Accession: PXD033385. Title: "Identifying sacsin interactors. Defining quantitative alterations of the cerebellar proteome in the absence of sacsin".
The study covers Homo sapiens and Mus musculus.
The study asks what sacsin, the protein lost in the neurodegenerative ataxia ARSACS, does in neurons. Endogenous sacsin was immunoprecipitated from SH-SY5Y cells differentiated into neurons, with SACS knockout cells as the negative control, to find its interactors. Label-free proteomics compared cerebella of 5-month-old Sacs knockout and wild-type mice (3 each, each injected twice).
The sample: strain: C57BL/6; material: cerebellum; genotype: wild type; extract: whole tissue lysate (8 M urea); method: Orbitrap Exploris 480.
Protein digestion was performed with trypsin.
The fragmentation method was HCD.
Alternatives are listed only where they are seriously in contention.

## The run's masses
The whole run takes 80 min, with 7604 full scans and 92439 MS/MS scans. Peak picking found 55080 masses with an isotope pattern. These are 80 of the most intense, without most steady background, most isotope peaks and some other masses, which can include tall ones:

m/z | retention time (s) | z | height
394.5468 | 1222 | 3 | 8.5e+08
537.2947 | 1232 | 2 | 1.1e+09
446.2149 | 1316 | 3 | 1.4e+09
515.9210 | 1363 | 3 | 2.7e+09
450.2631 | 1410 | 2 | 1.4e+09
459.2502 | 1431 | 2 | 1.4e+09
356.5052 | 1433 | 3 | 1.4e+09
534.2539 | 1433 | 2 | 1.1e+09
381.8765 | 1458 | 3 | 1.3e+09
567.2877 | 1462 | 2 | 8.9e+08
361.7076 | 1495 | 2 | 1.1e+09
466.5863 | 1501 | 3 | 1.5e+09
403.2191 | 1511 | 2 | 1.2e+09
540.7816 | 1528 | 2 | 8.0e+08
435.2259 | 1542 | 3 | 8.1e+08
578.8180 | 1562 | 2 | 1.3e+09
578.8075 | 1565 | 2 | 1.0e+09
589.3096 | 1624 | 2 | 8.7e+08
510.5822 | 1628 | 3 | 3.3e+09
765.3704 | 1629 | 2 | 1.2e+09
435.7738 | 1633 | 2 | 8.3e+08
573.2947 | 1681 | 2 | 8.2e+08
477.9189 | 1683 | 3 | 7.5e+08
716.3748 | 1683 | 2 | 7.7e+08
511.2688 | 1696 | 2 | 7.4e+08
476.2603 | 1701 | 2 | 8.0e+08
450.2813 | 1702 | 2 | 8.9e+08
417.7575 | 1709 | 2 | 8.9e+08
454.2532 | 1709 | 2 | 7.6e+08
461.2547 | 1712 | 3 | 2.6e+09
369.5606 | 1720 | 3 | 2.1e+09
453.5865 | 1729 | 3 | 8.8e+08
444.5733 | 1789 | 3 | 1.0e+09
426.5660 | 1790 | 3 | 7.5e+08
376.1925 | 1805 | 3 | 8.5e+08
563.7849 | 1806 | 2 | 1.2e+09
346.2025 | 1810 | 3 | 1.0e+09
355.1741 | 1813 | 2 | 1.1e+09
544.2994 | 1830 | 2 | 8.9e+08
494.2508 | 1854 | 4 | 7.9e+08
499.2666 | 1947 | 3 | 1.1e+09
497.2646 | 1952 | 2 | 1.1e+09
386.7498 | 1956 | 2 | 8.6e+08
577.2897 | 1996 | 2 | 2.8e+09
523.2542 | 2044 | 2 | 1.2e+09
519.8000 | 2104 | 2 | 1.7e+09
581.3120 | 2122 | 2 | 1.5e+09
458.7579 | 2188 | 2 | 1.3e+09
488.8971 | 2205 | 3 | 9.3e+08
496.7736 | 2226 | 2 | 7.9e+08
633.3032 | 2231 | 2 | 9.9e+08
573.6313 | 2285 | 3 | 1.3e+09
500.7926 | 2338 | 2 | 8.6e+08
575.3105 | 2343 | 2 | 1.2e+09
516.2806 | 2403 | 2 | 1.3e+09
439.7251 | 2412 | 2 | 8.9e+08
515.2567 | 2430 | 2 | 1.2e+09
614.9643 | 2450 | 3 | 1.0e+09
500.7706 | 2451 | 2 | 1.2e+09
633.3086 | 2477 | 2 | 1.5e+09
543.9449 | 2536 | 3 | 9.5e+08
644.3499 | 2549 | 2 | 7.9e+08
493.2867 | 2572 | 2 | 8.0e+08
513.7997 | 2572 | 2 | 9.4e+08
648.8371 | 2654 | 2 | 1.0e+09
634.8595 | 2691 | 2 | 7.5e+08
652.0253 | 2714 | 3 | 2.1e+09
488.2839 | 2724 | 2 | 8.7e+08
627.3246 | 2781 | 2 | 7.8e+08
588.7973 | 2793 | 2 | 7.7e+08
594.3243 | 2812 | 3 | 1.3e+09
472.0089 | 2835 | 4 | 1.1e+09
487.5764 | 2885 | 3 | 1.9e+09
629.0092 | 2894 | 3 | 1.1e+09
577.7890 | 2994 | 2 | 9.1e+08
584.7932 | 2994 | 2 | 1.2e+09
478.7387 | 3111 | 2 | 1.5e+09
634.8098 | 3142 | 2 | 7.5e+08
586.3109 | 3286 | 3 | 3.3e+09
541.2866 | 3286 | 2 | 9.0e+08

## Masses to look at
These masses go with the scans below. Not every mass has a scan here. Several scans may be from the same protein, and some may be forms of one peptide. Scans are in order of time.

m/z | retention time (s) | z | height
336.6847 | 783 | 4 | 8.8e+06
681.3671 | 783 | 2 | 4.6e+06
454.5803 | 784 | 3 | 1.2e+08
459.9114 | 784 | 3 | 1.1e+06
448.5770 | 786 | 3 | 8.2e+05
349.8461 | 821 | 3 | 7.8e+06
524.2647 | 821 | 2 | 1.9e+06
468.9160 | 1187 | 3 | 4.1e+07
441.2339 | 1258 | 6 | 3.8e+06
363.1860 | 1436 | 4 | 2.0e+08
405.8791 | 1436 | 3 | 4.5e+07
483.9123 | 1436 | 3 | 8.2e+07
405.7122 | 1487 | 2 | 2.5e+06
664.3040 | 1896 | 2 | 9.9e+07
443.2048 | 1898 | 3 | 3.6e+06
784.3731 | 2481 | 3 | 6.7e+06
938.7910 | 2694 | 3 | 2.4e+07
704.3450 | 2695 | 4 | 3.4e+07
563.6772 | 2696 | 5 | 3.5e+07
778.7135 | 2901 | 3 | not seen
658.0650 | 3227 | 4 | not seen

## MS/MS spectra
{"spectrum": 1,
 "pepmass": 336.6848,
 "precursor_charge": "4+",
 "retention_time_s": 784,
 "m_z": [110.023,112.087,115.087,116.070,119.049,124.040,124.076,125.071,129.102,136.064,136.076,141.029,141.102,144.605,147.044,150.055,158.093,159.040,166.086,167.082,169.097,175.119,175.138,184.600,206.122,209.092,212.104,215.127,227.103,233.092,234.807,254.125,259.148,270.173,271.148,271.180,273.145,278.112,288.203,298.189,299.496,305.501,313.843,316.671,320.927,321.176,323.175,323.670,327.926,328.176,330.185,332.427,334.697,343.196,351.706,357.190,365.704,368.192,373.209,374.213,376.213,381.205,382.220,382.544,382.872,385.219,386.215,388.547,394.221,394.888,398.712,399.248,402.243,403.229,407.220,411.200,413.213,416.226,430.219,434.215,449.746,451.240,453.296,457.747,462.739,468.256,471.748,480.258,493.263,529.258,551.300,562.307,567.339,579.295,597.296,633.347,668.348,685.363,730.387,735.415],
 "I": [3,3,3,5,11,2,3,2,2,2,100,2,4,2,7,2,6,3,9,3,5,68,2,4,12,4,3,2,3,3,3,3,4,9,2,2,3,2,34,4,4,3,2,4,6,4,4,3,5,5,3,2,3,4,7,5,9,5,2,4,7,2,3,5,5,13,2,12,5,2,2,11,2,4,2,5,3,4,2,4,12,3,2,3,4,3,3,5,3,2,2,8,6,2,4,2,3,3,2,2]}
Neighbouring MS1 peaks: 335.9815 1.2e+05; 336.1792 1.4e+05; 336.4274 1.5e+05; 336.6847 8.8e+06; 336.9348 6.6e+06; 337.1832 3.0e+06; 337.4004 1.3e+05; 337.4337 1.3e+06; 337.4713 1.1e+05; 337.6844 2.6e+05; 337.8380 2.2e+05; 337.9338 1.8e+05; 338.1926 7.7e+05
Fragment annotation: 175.12 y_1 +R, 288.20 y_2 +L, 144.61 y_2 2+, 402.24 y_3 +N, 685.36 y_6 +AET[-18.0106], 394.22 y_10 3+, 278.11 b_2 +YN, 434.22 b_3 +R, 562.31 b_4 +K, 330.19 b_5 2+ +P, 730.39 b_6 +A, 365.70 b_6 2+, 430.22 b_7 2+ +E, 471.75 b_8 2+ +T[-18.0106], 158.09 y_1-NH3, 271.18 y_2-NH3, 385.22 y_3-NH3, 468.26 y_4-NH3, 597.30 y_5-NH3, 668.35 y_6-NH3, 273.15 b_4-NH3 2+, 321.18 b_5-H2O 2+, 357.19 b_6-NH3 2+, 462.74 b_8-H2O 2+, 332.43 precursor-NH3 4+, 141.10 int(PA-CO), 169.10 int(PA), 399.25 int(NRK), 453.30 int(RKPA), 112.09 immonium R-NH3, 136.08 immonium Y
Peptide call: YNRKPAET[-18.0106]NLR (confidence 90%)
Protein: Glutamine synthetase (Glul, P15105)

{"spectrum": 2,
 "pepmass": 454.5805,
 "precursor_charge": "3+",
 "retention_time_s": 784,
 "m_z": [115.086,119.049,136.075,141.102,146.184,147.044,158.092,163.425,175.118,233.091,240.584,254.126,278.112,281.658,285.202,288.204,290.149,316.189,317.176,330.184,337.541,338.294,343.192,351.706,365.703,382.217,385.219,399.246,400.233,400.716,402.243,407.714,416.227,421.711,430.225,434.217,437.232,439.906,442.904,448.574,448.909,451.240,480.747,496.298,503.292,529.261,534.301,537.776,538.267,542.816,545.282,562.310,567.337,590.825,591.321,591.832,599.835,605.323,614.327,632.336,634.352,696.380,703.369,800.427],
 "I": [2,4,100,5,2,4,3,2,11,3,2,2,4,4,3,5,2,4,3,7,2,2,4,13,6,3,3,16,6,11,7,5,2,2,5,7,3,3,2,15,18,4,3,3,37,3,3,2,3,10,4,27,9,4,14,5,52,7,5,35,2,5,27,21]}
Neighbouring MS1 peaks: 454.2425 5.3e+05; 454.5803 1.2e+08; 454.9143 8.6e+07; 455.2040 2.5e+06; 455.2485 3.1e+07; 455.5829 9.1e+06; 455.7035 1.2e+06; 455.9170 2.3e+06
Against scan 1, the neutral mass is about 18.01 Da heavier. Recurring here: scan 1's b_3, b_4, b_5 2+, b_6 2+, b_7 2+, y_1, y_2 and y_3. Shifted by that mass, divided by the ion's charge: scan 1's b_8 2+ to 480.75, y_6 to 703.37.
Fragment annotation: 175.12 y_1 +R, 288.20 y_2 +L, 402.24 y_3 +N, 503.29 y_4 +T, 632.34 y_5 +E, 703.37 y_6 +A, 800.43 y_7 +P, 400.72 y_7 2+, 542.82 y_9 2+ +RK, 599.84 y_10 2+ +N, 278.11 b_2 +YN, 434.22 b_3 +R, 562.31 b_4 +K, 281.66 b_4 2+, 330.18 b_5 2+ +P, 365.70 b_6 2+ +A, 430.23 b_7 2+ +E, 480.75 b_8 2+ +T, 537.78 b_9 2+ +N, 158.09 y_1-NH3, 385.22 y_3-NH3, 614.33 y_5-H2O, 534.30 y_9-NH3 2+, 590.83 y_10-H2O 2+, 591.32 y_10-NH3 2+, 545.28 b_4-NH3, 421.71 b_7-NH3 2+, 529.26 b_9-NH3 2+, 448.57 precursor-H2O 3+, 448.91 precursor-NH3 3+, 285.20 int(RK), 399.25 int(NRK), 496.30 int(NRKP), 136.08 immonium Y
Peptide call: YNRKPAETNLR (confidence 99%)
Protein: Glutamine synthetase (Glul, P15105)

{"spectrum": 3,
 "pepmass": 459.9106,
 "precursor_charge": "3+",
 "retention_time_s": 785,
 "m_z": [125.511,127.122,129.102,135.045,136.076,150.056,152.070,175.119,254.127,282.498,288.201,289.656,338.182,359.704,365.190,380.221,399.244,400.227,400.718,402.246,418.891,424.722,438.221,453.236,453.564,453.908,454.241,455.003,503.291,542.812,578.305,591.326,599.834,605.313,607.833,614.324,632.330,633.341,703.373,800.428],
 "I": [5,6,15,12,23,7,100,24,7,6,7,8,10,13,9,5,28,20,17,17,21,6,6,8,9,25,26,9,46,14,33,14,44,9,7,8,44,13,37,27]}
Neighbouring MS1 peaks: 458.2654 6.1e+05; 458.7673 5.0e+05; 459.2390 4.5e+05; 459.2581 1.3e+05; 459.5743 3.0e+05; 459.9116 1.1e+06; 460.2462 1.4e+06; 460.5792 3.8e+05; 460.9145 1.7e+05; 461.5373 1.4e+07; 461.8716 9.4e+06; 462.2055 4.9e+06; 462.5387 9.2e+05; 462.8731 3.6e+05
Fragment annotation: nothing assigned
Peptide call: no reliable match

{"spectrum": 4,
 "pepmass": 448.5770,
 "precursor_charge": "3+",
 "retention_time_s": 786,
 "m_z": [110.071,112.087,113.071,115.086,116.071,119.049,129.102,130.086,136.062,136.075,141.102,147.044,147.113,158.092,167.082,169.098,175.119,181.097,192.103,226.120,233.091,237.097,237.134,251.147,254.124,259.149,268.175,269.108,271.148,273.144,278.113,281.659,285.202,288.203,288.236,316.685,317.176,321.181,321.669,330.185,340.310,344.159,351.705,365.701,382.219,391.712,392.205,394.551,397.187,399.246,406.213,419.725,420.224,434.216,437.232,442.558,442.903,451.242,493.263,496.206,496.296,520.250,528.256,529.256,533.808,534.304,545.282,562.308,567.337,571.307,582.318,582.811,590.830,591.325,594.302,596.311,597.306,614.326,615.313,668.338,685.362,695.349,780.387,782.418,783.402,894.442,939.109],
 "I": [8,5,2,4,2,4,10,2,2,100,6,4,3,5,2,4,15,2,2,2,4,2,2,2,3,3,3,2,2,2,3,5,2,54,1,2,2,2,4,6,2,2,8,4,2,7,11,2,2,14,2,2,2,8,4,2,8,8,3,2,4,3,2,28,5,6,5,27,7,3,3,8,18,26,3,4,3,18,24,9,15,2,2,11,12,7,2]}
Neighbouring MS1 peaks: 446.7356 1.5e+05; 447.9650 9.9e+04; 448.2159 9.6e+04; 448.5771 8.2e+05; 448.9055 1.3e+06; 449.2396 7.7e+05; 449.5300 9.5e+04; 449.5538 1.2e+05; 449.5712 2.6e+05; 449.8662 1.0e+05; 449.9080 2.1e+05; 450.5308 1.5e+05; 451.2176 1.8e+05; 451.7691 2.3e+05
The same neutral mass as scan 1, at another charge and at about the same time. Recurring here: scan 1's b_2, b_3, b_4, b_5 2+, b_6 2+, y_1, y_2 and y_6.
Fragment annotation: 175.12 y_1 +R, 288.20 y_2 +L, 614.33 y_5 +ET[-18.0106]N, 685.36 y_6 +A, 782.42 y_7 +P, 391.71 y_7 2+, 533.81 y_9 2+ +RK, 590.83 y_10 2+ +N, 278.11 b_2 +YN, 434.22 b_3 +R, 562.31 b_4 +K, 281.66 b_4 2+, 330.19 b_5 2+ +P, 365.70 b_6 2+ +A, 158.09 y_1-NH3, 596.31 y_5-H2O, 668.34 y_6-NH3, 582.32 y_10-NH3 2+, 545.28 b_4-NH3, 273.14 b_4-NH3 2+, 321.18 b_5-H2O 2+, 321.67 b_5-NH3 2+, 520.25 b_9-NH3 2+, 442.90 precursor-NH3 3+, 141.10 int(PA-CO), 169.10 int(PA), 285.20 int(RK), 399.25 int(NRK), 496.30 int(NRKP), 112.09 immonium R-NH3, 136.08 immonium Y
Peptide call: YNRKPAET[-18.0106]NLR (confidence 65%); YNRKPAE[-18.0106]TNLR (confidence 25%)
Protein: Glutamine synthetase (Glul, P15105)

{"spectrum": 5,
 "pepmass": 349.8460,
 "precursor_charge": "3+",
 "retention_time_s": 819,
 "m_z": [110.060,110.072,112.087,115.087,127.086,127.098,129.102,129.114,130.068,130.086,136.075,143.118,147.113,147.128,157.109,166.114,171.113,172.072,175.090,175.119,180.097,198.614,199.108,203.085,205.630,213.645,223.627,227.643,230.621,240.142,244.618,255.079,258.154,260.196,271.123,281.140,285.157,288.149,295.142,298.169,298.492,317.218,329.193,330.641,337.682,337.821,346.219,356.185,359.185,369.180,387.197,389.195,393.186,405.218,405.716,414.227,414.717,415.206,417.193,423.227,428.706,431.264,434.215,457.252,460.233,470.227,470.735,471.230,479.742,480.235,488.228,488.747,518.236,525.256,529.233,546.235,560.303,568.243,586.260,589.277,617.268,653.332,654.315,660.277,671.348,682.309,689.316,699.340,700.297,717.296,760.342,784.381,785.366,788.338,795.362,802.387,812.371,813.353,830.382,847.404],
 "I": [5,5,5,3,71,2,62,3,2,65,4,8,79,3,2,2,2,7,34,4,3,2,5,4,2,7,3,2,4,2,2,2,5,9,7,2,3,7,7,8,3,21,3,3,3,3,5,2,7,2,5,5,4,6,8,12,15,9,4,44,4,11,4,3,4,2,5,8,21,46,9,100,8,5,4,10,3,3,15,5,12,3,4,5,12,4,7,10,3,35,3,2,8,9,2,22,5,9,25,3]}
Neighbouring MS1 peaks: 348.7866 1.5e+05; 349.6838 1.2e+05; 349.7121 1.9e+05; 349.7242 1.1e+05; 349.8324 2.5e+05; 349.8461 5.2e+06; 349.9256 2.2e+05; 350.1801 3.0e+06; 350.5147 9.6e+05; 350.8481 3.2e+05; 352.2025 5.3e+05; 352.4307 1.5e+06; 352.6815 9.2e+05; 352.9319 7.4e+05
Fragment annotation: 147.11 y_1 +K, 260.20 y_2 +L, 317.22 y_3 +G, 431.26 y_4 +N, 560.30 y_5 +E, 423.23 y_7 2+ +RE, 488.75 y_8 2+ +M, 203.09 b_2 +AM, 359.19 b_3 +R, 180.10 b_3 2+, 488.23 b_4 +E, 244.62 b_4 2+, 617.27 b_5 +E, 788.34 b_7 +NG, 129.10 y_1-H2O, 130.09 y_1-NH3, 414.72 y_7-NH3 2+, 479.74 y_8-H2O 2+, 480.24 y_8-NH3 2+, 175.09 a_2, 460.23 a_4, 589.28 a_5, 760.34 a_7, 143.12 int(GL-CO), 171.11 int(GL), 172.07 int(NG), 285.16 int(NGL), 288.15 int(MR), 417.19 int(MRE), 529.23 int(REEN), 546.24 int(MREE), 112.09 immonium R-NH3, 129.11 immonium R
Peptide call: AMREENGLK (confidence 99%)
Protein: Glutamine synthetase (Glul, P15105)

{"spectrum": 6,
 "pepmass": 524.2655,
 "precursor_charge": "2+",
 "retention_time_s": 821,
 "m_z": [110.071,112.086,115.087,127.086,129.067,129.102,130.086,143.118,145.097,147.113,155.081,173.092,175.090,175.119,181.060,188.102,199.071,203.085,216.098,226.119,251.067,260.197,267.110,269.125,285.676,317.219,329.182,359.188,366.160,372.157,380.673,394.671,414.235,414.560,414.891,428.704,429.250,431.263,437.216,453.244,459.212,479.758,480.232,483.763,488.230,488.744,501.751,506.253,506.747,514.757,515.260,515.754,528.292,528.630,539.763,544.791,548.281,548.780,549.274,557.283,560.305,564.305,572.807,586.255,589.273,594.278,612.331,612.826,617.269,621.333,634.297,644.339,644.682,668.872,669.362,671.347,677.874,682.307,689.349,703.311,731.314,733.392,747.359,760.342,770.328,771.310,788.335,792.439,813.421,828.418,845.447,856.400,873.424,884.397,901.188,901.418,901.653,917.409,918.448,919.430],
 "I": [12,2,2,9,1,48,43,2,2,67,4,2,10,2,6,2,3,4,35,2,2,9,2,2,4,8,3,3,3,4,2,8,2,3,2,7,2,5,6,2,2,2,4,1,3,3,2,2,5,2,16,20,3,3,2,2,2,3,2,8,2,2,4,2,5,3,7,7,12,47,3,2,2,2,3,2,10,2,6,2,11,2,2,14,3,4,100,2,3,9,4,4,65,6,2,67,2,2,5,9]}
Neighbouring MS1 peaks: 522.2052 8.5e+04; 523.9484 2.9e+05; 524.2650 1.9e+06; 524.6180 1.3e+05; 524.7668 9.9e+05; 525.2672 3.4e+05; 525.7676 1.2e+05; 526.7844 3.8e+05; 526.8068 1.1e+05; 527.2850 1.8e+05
The same neutral mass as scan 5, at another charge and at about the same time. The peaks in common include scan 5's b_5, b_7, y_1, y_2, y_3, y_4, y_5 and y_8 2+.
Fragment annotation: 147.11 y_1 +K, 260.20 y_2 +L, 317.22 y_3 +G, 431.26 y_4 +N, 560.31 y_5 +E, 689.35 y_6 +E, 845.45 y_7 +R, 488.74 y_8 2+ +M, 203.09 b_2 +AM, 359.19 b_3 +R, 488.23 b_4 +E, 617.27 b_5 +E, 731.31 b_6 +N, 366.16 b_6 2+, 788.34 b_7 +G, 394.67 b_7 2+, 901.42 b_8 +L, 129.10 y_1-H2O, 130.09 y_1-NH3, 414.24 y_4-NH3, 828.42 y_7-NH3, 480.23 y_8-NH3 2+, 770.33 b_7-H2O, 771.31 b_7-NH3, 884.40 b_8-NH3, 175.09 a_2, 589.27 a_5, 760.34 a_7, 873.42 a_8, 515.26 precursor-H2O 2+, 515.75 precursor-NH3 2+, 112.09 immonium R-NH3
Peptide call: AMREENGLK (confidence 99%)
Protein: Glutamine synthetase (Glul, P15105)

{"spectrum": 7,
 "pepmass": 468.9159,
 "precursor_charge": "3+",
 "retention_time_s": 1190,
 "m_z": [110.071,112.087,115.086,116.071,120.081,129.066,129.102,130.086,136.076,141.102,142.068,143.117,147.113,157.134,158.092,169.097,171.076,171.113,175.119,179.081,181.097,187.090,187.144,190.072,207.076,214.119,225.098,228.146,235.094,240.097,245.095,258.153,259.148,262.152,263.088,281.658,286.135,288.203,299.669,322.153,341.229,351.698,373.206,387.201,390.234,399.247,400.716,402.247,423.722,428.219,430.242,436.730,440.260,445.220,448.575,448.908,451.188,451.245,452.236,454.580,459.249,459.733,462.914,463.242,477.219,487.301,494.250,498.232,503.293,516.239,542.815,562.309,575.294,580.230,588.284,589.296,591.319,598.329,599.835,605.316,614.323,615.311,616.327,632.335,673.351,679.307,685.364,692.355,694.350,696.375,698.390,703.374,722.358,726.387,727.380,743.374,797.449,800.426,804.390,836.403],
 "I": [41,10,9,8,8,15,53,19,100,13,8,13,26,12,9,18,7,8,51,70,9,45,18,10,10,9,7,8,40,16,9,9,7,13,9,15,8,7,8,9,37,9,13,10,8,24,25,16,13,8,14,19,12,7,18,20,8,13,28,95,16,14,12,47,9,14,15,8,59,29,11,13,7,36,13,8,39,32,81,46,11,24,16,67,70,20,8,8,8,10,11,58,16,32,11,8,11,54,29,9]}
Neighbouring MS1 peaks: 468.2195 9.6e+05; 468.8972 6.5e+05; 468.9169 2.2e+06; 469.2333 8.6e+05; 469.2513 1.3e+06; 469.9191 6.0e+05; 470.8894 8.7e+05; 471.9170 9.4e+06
Against scan 2, this peptide measures about 43.01 Da heavier. Shared peaks include that scan's y_3, y_4, y_5, y_6, y_7, y_7 2+, y_9 2+ and y_10 2+. Moved by the same mass: that scan's b_3 to 477.22, b_4 to 605.32.
Fragment annotation: 175.12 y_1 +R, 288.20 y_2 +L, 402.25 y_3 +N, 503.29 y_4 +T, 632.34 y_5 +E, 703.37 y_6 +A, 800.43 y_7 +P, 400.72 y_7 2+, 542.82 y_9 2+ +RK, 599.84 y_10 2+ +N, 207.08 b_1 +[+43.0058]-Y, 477.22 b_3 +NR, 605.32 b_4 +K, 158.09 y_1-NH3, 614.32 y_5-H2O, 615.31 y_5-NH3, 685.36 y_6-H2O, 591.32 y_10-NH3 2+, 588.28 b_4-NH3, 179.08 a_1, 462.91 precursor-H2O 3+, 463.24 precursor-NH3 3+, 399.25 int(NRK), 112.09 immonium R-NH3, 136.08 immonium Y
Peptide call: [+43.0058]-YNRKPAETNLR (confidence 90%)
Protein: Glutamine synthetase (Glul, P15105)

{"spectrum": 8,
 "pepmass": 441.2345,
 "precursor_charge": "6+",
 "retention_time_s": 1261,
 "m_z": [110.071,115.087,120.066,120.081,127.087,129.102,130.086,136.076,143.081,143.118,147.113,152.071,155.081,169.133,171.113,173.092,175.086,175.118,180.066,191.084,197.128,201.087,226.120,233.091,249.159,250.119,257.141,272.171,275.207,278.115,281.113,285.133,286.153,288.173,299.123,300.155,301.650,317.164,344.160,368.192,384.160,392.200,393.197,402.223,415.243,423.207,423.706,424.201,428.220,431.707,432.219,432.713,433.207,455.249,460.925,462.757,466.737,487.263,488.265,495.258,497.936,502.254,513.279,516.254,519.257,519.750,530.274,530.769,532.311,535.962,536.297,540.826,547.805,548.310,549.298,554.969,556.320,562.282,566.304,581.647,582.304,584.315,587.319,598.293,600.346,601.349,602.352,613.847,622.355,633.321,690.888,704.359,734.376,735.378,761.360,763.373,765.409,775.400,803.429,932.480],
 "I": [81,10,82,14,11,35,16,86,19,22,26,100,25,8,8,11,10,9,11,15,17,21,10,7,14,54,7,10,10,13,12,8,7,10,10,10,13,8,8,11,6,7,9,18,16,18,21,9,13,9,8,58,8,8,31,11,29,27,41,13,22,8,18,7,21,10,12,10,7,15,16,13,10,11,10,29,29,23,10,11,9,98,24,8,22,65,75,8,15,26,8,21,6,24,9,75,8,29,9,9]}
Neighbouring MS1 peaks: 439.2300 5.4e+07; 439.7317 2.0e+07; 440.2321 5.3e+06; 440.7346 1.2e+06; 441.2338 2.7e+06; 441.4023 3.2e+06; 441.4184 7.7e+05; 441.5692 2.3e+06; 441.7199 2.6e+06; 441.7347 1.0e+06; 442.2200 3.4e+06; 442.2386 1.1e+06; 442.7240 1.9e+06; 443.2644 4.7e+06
Fragment annotation: 175.12 y_1 +R, 272.17 y_2 +P, 540.83 y_10 2+, 622.36 y_11 2+ +Y, 415.24 y_11 3+, 690.89 y_12 2+ +H, 460.93 y_12 3+, 535.96 y_14 3+ +PQ, 554.97 y_15 3+ +G, 587.32 y_16 3+ +P, 285.13 b_2 +HF, 344.16 b_6 2+, 519.26 b_10 2+, 532.31 y_10-NH3 2+, 613.85 y_11-NH3 2+, 257.14 a_2, 110.07 immonium H, 120.08 immonium F, 136.08 immonium Y, 536.30 y_14 3+ isotope
Peptide call: HFHAHGPVPGPQHYTLGRPGRAPR (confidence 90%)
Protein: IQ motif and SEC7 domain-containing protein 2 (Iqsec2, Q5DU25)

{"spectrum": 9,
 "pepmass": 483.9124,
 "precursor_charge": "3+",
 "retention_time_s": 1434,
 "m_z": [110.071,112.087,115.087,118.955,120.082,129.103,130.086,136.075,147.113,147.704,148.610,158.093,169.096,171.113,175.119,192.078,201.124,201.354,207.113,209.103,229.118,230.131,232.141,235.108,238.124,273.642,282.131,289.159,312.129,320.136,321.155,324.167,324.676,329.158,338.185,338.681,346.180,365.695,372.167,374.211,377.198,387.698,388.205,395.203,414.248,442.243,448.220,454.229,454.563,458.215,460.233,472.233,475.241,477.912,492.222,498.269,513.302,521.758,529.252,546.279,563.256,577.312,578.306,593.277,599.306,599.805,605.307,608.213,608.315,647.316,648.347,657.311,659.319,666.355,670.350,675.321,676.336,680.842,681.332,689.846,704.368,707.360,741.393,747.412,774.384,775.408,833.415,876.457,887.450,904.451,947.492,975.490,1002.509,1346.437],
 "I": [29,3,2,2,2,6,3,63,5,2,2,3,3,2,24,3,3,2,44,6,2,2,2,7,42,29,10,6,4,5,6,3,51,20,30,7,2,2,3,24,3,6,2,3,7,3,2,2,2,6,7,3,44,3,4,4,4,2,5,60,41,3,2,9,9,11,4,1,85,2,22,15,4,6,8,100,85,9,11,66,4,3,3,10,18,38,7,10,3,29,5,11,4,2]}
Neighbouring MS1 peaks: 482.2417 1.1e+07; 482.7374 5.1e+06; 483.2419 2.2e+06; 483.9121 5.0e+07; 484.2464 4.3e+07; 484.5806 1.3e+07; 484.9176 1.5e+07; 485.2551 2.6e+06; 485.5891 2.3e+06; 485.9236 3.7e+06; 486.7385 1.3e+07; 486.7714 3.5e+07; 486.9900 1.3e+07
Fragment annotation: 175.12 y_1 +R, 338.19 y_2 +Y, 475.24 y_3 +H, 238.12 y_3 2+, 546.28 y_4 +A, 273.64 y_4 2+, 675.32 y_5 +E, 774.38 y_6 +V, 387.70 y_6 2+, 1002.51 y_8 +DI, 608.32 y_10 2+ +GR, 689.85 y_11 2+ +Y, 460.23 y_11 3+, 235.11 b_2 +AY, 563.26 b_5 +GRD, 282.13 b_5 2+, 676.34 b_6 +I, 775.41 b_7 +V, 388.21 b_7 2+, 904.45 b_8 +E, 975.49 b_9 +A, 158.09 y_1-NH3, 321.16 y_2-NH3, 458.22 y_3-NH3, 529.25 y_4-NH3, 657.31 y_5-H2O, 329.16 y_5-H2O 2+, 599.31 y_10-H2O 2+, 599.81 y_10-NH3 2+, 680.84 y_11-H2O 2+, 681.33 y_11-NH3 2+, 659.32 b_6-NH3, 207.11 a_2, 648.35 a_6, 747.41 a_7, 876.46 a_8, 947.49 a_9, 477.91 precursor-H2O 3+, 201.12 int(DI-CO), 209.10 int(AH), 229.12 int(DI), 372.17 int(AHY), 442.24 int(GRDI), 492.22 int(YGRD), 110.07 immonium H, 112.09 immonium R-NH3, 136.08 immonium Y
Peptide call: AYGRDIVEAHYR (confidence 99%)
Protein: Glutamine synthetase (Glul, P15105)

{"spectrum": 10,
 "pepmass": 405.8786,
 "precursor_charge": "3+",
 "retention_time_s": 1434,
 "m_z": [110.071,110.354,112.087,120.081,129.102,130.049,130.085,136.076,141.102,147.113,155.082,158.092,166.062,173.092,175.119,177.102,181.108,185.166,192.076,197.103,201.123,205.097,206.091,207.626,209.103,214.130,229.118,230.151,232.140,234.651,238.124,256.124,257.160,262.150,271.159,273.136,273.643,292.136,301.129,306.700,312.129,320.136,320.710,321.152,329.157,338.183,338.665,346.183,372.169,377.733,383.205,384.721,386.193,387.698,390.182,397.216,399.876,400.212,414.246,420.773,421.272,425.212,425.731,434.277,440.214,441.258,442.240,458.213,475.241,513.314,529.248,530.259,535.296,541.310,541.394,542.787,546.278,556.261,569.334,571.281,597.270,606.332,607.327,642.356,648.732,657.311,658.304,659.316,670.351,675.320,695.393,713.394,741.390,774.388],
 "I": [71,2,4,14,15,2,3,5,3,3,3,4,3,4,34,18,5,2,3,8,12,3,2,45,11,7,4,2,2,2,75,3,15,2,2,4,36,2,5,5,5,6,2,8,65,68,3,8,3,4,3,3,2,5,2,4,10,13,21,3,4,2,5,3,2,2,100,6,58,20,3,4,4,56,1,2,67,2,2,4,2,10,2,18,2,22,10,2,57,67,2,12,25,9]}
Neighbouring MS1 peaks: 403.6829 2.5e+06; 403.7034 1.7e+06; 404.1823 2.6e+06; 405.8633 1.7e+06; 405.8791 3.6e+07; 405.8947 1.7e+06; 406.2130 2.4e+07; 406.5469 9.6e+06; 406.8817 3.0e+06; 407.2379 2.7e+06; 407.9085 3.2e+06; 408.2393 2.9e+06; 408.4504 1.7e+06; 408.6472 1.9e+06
Relative to scan 9, this peptide measures about 234.10 Da lighter. The two peak together, so the shorter may have broken off the longer in the ion source. Recurring here: scan 9's y_2, y_3, y_3 2+, y_4, y_4 2+, y_5, y_6 and y_6 2+. Moved by the same mass, divided by the ion's charge: scan 9's b_5 to 329.16 (b_3 here), b_6 to 442.24 (b_4 here), b_7 to 541.31 (b_5 here), b_7 2+ to 271.16 (b_5 2+ here), b_8 to 670.35 (b_6 here).
Fragment annotation: 175.12 y_1 +R, 338.18 y_2 +Y, 475.24 y_3 +H, 238.12 y_3 2+, 546.28 y_4 +A, 273.64 y_4 2+, 675.32 y_5 +E, 774.39 y_6 +V, 387.70 y_6 2+, 214.13 b_2 +GR, 329.16 b_3 +D, 442.24 b_4 +I, 541.31 b_5 +V, 271.16 b_5 2+, 670.35 b_6 +E, 741.39 b_7 +A, 158.09 y_1-NH3, 321.15 y_2-NH3, 458.21 y_3-NH3, 529.25 y_4-NH3, 657.31 y_5-H2O, 197.10 b_2-NH3, 312.13 b_3-NH3, 425.21 b_4-NH3, 262.15 b_5-H2O 2+, 414.25 a_4, 513.31 a_5, 642.36 a_6, 713.39 a_7, 399.88 precursor-H2O 3+, 181.11 int(AH-CO), 201.12 int(DI-CO), 209.10 int(AH), 229.12 int(DI), 273.14 int(HY-CO), 301.13 int(HY), 372.17 int(AHY), 110.07 immonium H, 112.09 immonium R-NH3, 136.08 immonium Y, 400.21 precursor-H2O 3+ isotope
Peptide call: GRDIVEAHYR (confidence 99%)
Protein: Glutamine synthetase (Glul, P15105)

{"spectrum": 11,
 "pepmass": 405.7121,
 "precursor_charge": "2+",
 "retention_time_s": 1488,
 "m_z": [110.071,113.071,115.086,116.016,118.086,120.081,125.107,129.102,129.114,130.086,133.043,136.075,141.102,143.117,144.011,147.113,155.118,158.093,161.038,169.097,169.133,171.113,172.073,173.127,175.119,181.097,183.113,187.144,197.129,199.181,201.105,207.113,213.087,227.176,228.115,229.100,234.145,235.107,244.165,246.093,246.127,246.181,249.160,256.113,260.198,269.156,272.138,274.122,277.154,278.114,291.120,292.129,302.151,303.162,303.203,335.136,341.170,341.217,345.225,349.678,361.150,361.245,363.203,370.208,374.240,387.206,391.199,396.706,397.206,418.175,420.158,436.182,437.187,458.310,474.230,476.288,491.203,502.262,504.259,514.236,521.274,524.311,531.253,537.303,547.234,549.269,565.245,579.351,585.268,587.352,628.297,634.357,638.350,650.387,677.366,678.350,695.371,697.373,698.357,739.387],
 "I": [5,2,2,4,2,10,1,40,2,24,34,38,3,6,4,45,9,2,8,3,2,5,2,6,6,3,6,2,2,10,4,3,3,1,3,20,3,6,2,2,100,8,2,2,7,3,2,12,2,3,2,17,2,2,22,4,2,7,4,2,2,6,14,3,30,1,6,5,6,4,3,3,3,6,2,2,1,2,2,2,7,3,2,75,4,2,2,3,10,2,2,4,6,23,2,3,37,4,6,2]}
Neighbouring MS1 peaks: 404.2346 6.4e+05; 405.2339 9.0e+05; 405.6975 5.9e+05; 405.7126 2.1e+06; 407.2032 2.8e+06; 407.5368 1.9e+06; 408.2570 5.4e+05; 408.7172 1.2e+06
Fragment annotation: 147.11 y_1 +K, 246.18 y_2 +V, 303.20 y_3 +G, 374.24 y_4 +A, 537.30 y_5 +Y, 269.16 y_5 2+, 650.39 y_6 +L, 274.12 b_2 +C[+57.0215]L, 437.19 b_3 +Y, 565.25 b_5 +AG, 129.10 y_1-H2O, 130.09 y_1-NH3, 256.11 b_2-H2O, 547.23 b_5-H2O, 133.04 a_1, 246.13 a_2, 396.71 precursor-H2O 2+, 207.11 int(YA-CO), 235.11 int(YA), 249.16 int(LY-CO), 277.15 int(LY), 292.13 int(YAG), 391.20 int(YAGV), 136.08 immonium Y
Peptide call: C[+57.0215]LYAGVK (confidence 99%)
Protein: Glutamine synthetase (Glul, P15105)

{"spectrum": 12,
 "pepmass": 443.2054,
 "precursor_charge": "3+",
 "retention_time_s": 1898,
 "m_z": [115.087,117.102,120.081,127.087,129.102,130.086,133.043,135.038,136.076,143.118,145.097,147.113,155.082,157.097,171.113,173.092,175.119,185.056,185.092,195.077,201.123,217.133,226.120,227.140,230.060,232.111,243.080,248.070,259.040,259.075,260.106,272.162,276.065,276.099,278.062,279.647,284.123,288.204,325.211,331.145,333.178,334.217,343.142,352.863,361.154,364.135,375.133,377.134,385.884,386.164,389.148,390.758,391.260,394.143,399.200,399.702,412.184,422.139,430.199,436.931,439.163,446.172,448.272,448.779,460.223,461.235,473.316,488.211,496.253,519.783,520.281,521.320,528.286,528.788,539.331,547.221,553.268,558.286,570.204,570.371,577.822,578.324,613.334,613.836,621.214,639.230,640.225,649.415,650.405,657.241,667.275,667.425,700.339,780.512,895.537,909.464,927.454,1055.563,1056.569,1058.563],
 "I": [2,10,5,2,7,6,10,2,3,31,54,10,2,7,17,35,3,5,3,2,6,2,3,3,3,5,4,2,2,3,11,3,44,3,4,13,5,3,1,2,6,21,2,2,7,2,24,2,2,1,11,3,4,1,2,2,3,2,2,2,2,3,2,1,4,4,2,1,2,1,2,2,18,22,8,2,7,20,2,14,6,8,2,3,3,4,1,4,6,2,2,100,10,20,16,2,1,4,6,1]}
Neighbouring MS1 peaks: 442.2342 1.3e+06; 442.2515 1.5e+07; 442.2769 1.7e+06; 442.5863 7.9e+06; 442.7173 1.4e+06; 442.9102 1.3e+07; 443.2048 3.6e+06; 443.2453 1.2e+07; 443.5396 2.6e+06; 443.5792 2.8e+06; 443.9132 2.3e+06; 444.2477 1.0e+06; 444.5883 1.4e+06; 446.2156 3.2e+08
Fragment annotation: 147.11 y_1 +K, 333.18 y_3 +GE, 461.24 y_4 +Q, 558.29 y_5 +P, 279.65 y_5 2+, 276.10 b_2 +QM[+15.9949], 439.16 b_3 +Y, 570.20 b_4 +M, 657.24 b_5 +S, 129.10 y_1-H2O, 130.09 y_1-NH3, 259.08 b_2-NH3, 422.14 b_3-NH3, 639.23 b_5-H2O, 136.08 immonium Y
Peptide call: QM[+15.9949]YMSLPQGEK (confidence 85%)
Protein: Glutamine synthetase (Glul, P15105)
Probably co-isolated: TAVC[+57.0215]DIPPRGLK, charge 3, m/z 442.91; its peaks: 173.09 b_2, 272.16 b_3, 473.32 y_4, 547.22 b_5, 570.37 y_5, 667.43 y_6, 780.51 y_7, 895.54 y_8, 1055.56 y_9

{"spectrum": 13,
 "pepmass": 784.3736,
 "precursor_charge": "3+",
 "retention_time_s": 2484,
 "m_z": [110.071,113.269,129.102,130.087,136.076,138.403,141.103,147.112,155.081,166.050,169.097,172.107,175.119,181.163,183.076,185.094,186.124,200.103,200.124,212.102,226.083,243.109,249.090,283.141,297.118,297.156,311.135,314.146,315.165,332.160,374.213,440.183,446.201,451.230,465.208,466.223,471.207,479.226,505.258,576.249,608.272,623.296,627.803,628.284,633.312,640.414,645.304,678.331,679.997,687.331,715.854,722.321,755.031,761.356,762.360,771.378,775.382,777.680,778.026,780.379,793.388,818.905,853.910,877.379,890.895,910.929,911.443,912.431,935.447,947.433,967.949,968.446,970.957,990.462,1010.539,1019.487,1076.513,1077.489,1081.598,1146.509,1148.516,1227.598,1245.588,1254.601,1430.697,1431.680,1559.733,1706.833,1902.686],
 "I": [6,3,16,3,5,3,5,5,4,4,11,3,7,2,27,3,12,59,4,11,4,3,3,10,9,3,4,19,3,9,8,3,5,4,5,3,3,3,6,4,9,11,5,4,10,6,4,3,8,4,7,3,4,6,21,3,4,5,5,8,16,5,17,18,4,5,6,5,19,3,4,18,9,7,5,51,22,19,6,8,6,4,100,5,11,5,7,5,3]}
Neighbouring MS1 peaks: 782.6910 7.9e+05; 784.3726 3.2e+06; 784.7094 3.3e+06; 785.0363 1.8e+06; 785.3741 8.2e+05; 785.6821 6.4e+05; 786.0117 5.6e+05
Fragment annotation: 175.12 y_1 +R, 374.21 y_4 +AGA, 505.26 y_5 +M, 633.31 y_7 +GA, 762.36 y_8 +E, 877.38 y_9 +D, 990.46 y_10 +L, 1077.49 y_11 +S, 1148.52 y_12 +A, 1245.59 y_13 +P, 623.30 y_13 2+, 1430.70 y_15 +GK, 715.85 y_15 2+, 1559.73 y_16 +E, 780.38 y_16 2+, 1706.83 y_17 +F, 853.91 y_17 2+, 935.45 y_18 2+ +Y, 970.96 y_19 2+ +A, 1019.49 y_20 2+ +P, 680.00 y_20 3+, 1076.51 y_21 2+ +N, 200.10 b_2 +AQ, 314.15 b_3 +N, 645.30 b_6 +PAY, 1227.60 y_13-H2O, 678.33 y_14-H2O 2+, 771.38 y_16-H2O 2+, 183.08 b_2-NH3, 297.12 b_3-NH3, 465.21 b_5-NH3, 628.28 b_6-NH3, 172.11 a_2, 141.10 int(PA-CO), 169.10 int(PA), 186.12 int(GK), 212.10 int(NP), 243.11 int(QN), 283.14 int(NPA), 297.16 int(EGK-H2O), 315.17 int(EGK), 332.16 int(PAY), 440.18 int(YFE), 446.20 int(NPAY), 479.23 int(PAYF), 608.27 int(PAYFE), 136.08 immonium Y
Peptide call: AQNPAYFEGKPASLDEGAMAGAR (confidence 99%)
Protein: IQ motif and SEC7 domain-containing protein 2 (Iqsec2, Q5DU25)

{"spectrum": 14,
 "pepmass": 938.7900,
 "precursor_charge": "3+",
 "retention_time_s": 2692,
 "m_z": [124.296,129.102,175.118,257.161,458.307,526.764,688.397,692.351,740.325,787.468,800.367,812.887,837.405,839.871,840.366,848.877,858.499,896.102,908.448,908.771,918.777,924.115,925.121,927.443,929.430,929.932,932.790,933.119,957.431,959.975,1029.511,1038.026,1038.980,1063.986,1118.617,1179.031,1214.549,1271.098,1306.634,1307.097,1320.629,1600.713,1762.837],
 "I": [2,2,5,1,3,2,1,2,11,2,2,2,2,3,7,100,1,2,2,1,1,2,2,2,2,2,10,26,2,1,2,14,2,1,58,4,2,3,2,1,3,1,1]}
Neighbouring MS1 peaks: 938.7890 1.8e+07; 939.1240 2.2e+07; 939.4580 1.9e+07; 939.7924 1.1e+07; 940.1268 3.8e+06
Fragment annotation: 175.12 y_1 +R, 458.31 y_4 +AIV, 688.40 y_6 +TE, 787.47 y_7 +V, 858.50 y_8 +A, 1118.62 y_10 +PY, 1762.84 y_16, 959.98 y_17 2+ +R, 1038.03 y_18 2+ +R, 740.33 b_6, 526.76 b_8 2+ +RR, 848.88 b_14 2+, 1063.99 b_18 2+, 1179.03 b_20 2+ +TE, 1214.55 b_21 2+ +A, 1271.10 b_22 2+ +I, 1320.63 b_23 2+ +V, 257.16 y_2-NH3, 1029.51 y_18-NH3 2+, 839.87 b_14-H2O 2+, 840.37 b_14-NH3 2+, 932.79 precursor-H2O 3+, 933.12 precursor-NH3 3+
Peptide call: KGYFEDRRPSANC[+57.0215]DPYAVTEAIVR (confidence 90%)
Protein: Glutamine synthetase (Glul, P15105)

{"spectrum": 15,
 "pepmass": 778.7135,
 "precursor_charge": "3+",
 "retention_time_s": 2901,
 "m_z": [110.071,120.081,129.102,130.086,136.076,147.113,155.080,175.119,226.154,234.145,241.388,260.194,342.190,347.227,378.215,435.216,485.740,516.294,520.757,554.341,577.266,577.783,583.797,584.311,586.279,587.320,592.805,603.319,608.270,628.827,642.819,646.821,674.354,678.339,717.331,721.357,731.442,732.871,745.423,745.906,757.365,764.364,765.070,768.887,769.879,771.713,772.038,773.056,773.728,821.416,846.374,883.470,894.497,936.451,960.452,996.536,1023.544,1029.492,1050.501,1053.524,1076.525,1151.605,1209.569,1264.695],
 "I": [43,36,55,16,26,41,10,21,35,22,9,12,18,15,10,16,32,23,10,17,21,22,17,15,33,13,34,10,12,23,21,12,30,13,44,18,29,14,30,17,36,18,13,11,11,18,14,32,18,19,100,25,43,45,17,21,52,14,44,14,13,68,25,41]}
Fragment annotation: 175.12 y_1 +R, 516.29 y_5, 587.32 y_6 +A, 674.35 y_7 +S, 821.42 y_8 +F, 936.45 y_9 +D, 1050.50 y_10 +N, 603.32 b_5, 435.22 b_7 2+ +HE, 485.74 b_8 2+ +T, 586.28 b_10 2+ +SN, 642.82 b_11 2+ +I, 757.37 b_13 2+ +ND, 342.19 y_3-H2O, 577.27 b_10-H2O 2+, 110.07 immonium H, 120.08 immonium F
Peptide call: RLT[+27.9949]GFHETSNINDFSAGVANR (confidence 60%); [+27.9949]-RLTGFHETSNINDFSAGVANR (confidence 20%)
Protein: Glutamine synthetase (Glul, P15105), if the peptide is right

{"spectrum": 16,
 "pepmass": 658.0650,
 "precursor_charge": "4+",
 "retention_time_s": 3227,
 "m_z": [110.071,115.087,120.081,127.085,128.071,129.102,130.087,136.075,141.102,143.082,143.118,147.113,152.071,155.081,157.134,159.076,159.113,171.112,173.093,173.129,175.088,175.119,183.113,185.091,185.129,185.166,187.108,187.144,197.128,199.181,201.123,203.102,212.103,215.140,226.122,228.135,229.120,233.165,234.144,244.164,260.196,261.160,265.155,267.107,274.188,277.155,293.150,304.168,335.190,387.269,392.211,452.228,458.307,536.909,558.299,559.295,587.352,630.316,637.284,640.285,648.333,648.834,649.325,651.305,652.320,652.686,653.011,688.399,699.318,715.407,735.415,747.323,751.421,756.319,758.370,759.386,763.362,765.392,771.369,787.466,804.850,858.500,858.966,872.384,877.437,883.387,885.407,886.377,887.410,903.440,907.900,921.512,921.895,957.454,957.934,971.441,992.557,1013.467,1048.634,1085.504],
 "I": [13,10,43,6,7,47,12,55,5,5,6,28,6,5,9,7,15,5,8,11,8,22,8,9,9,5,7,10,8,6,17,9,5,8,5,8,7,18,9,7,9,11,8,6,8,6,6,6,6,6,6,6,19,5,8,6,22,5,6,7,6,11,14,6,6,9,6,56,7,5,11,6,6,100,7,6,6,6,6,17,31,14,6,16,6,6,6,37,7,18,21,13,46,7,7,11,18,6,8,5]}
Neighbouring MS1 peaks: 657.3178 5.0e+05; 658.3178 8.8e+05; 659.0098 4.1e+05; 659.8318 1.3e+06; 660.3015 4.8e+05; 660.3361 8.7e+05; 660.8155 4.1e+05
Compared with scan 14, this peptide measures about 185.12 Da lighter. Shared peaks include that scan's y_1, y_4, y_6, y_7 and y_8. Moved by the same mass, divided by the ion's charge: scan 14's b_14 2+ to 756.32 (b_12 2+ here), b_18 2+ to 971.44 (b_16 2+ here).
Fragment annotation: 175.12 y_1 +R, 274.19 y_2 +V, 387.27 y_3 +I, 458.31 y_4 +A, 587.35 y_5 +E, 688.40 y_6 +T, 787.47 y_7 +V, 858.50 y_8 +A, 756.32 b_12 2+, 804.85 b_13 2+ +P, 536.91 b_13 3+, 886.38 b_14 2+ +Y, 921.90 b_15 2+ +A, 971.44 b_16 2+ +V, 747.32 b_12-H2O 2+, 143.12 int(AV-CO), 157.13 int(AI-CO), 159.08 int(SA), 171.11 int(AV), 173.13 int(VT-CO), 183.11 int(VT-H2O), 185.09 int(PS), 185.13 int(AI), 201.12 int(VT), 120.08 immonium F, 136.08 immonium Y
Peptide call: YFEDRRPSANC[+57.0215]DPYAVTEAIVR (confidence 90%)
Protein: Glutamine synthetase (Glul, P15105)

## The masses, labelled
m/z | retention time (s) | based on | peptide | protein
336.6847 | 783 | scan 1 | YNRKPAET[-18.0106]NLR | Glul
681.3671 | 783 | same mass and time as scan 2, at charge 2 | YNRKPAETNLR | Glul
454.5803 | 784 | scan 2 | YNRKPAETNLR | Glul
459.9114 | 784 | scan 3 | no label | -
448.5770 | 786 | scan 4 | YNRKPAET[-18.0106]NLR (site uncertain) | Glul
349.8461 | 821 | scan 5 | AMREENGLK | Glul
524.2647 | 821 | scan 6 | AMREENGLK | Glul
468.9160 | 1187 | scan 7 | [+43.0058]-YNRKPAETNLR | Glul
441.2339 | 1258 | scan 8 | HFHAHGPVPGPQHYTLGRPGRAPR | Iqsec2
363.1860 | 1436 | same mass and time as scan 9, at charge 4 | AYGRDIVEAHYR | Glul
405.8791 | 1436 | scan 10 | GRDIVEAHYR | Glul
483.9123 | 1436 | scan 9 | AYGRDIVEAHYR | Glul
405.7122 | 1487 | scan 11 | C[+57.0215]LYAGVK | Glul
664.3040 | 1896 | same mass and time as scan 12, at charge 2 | QM[+15.9949]YMSLPQGEK | Glul
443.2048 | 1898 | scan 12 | QM[+15.9949]YMSLPQGEK | Glul
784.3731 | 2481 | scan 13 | AQNPAYFEGKPASLDEGAMAGAR | Iqsec2
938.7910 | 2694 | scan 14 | KGYFEDRRPSANC[+57.0215]DPYAVTEAIVR | Glul
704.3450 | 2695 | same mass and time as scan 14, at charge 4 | KGYFEDRRPSANC[+57.0215]DPYAVTEAIVR | Glul
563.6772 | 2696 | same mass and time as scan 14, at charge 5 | KGYFEDRRPSANC[+57.0215]DPYAVTEAIVR | Glul
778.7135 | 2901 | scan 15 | RLT[+27.9949]GFHETSNINDFSAGVANR (uncertain) | Glul, if the peptide is right
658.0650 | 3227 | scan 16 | YFEDRRPSANC[+57.0215]DPYAVTEAIVR | Glul

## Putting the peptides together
- Scans 1, 2, 4, 5, 6, 7, 9, 10, 11, 12, 14 and 16: 8 peptides of Glutamine synthetase (Glul, P15105). These scans cover residues 15-25, 104-114, 170-181, 183-189, 260-268 and 334-357 of its 373 residues. Scan 15 may belong here too.
- Scans 8 and 13: 2 peptides of IQ motif and SEC7 domain-containing protein 2 (Iqsec2, Q5DU25). These scans cover residues 390-412 and 1311-1334 of its 1478 residues.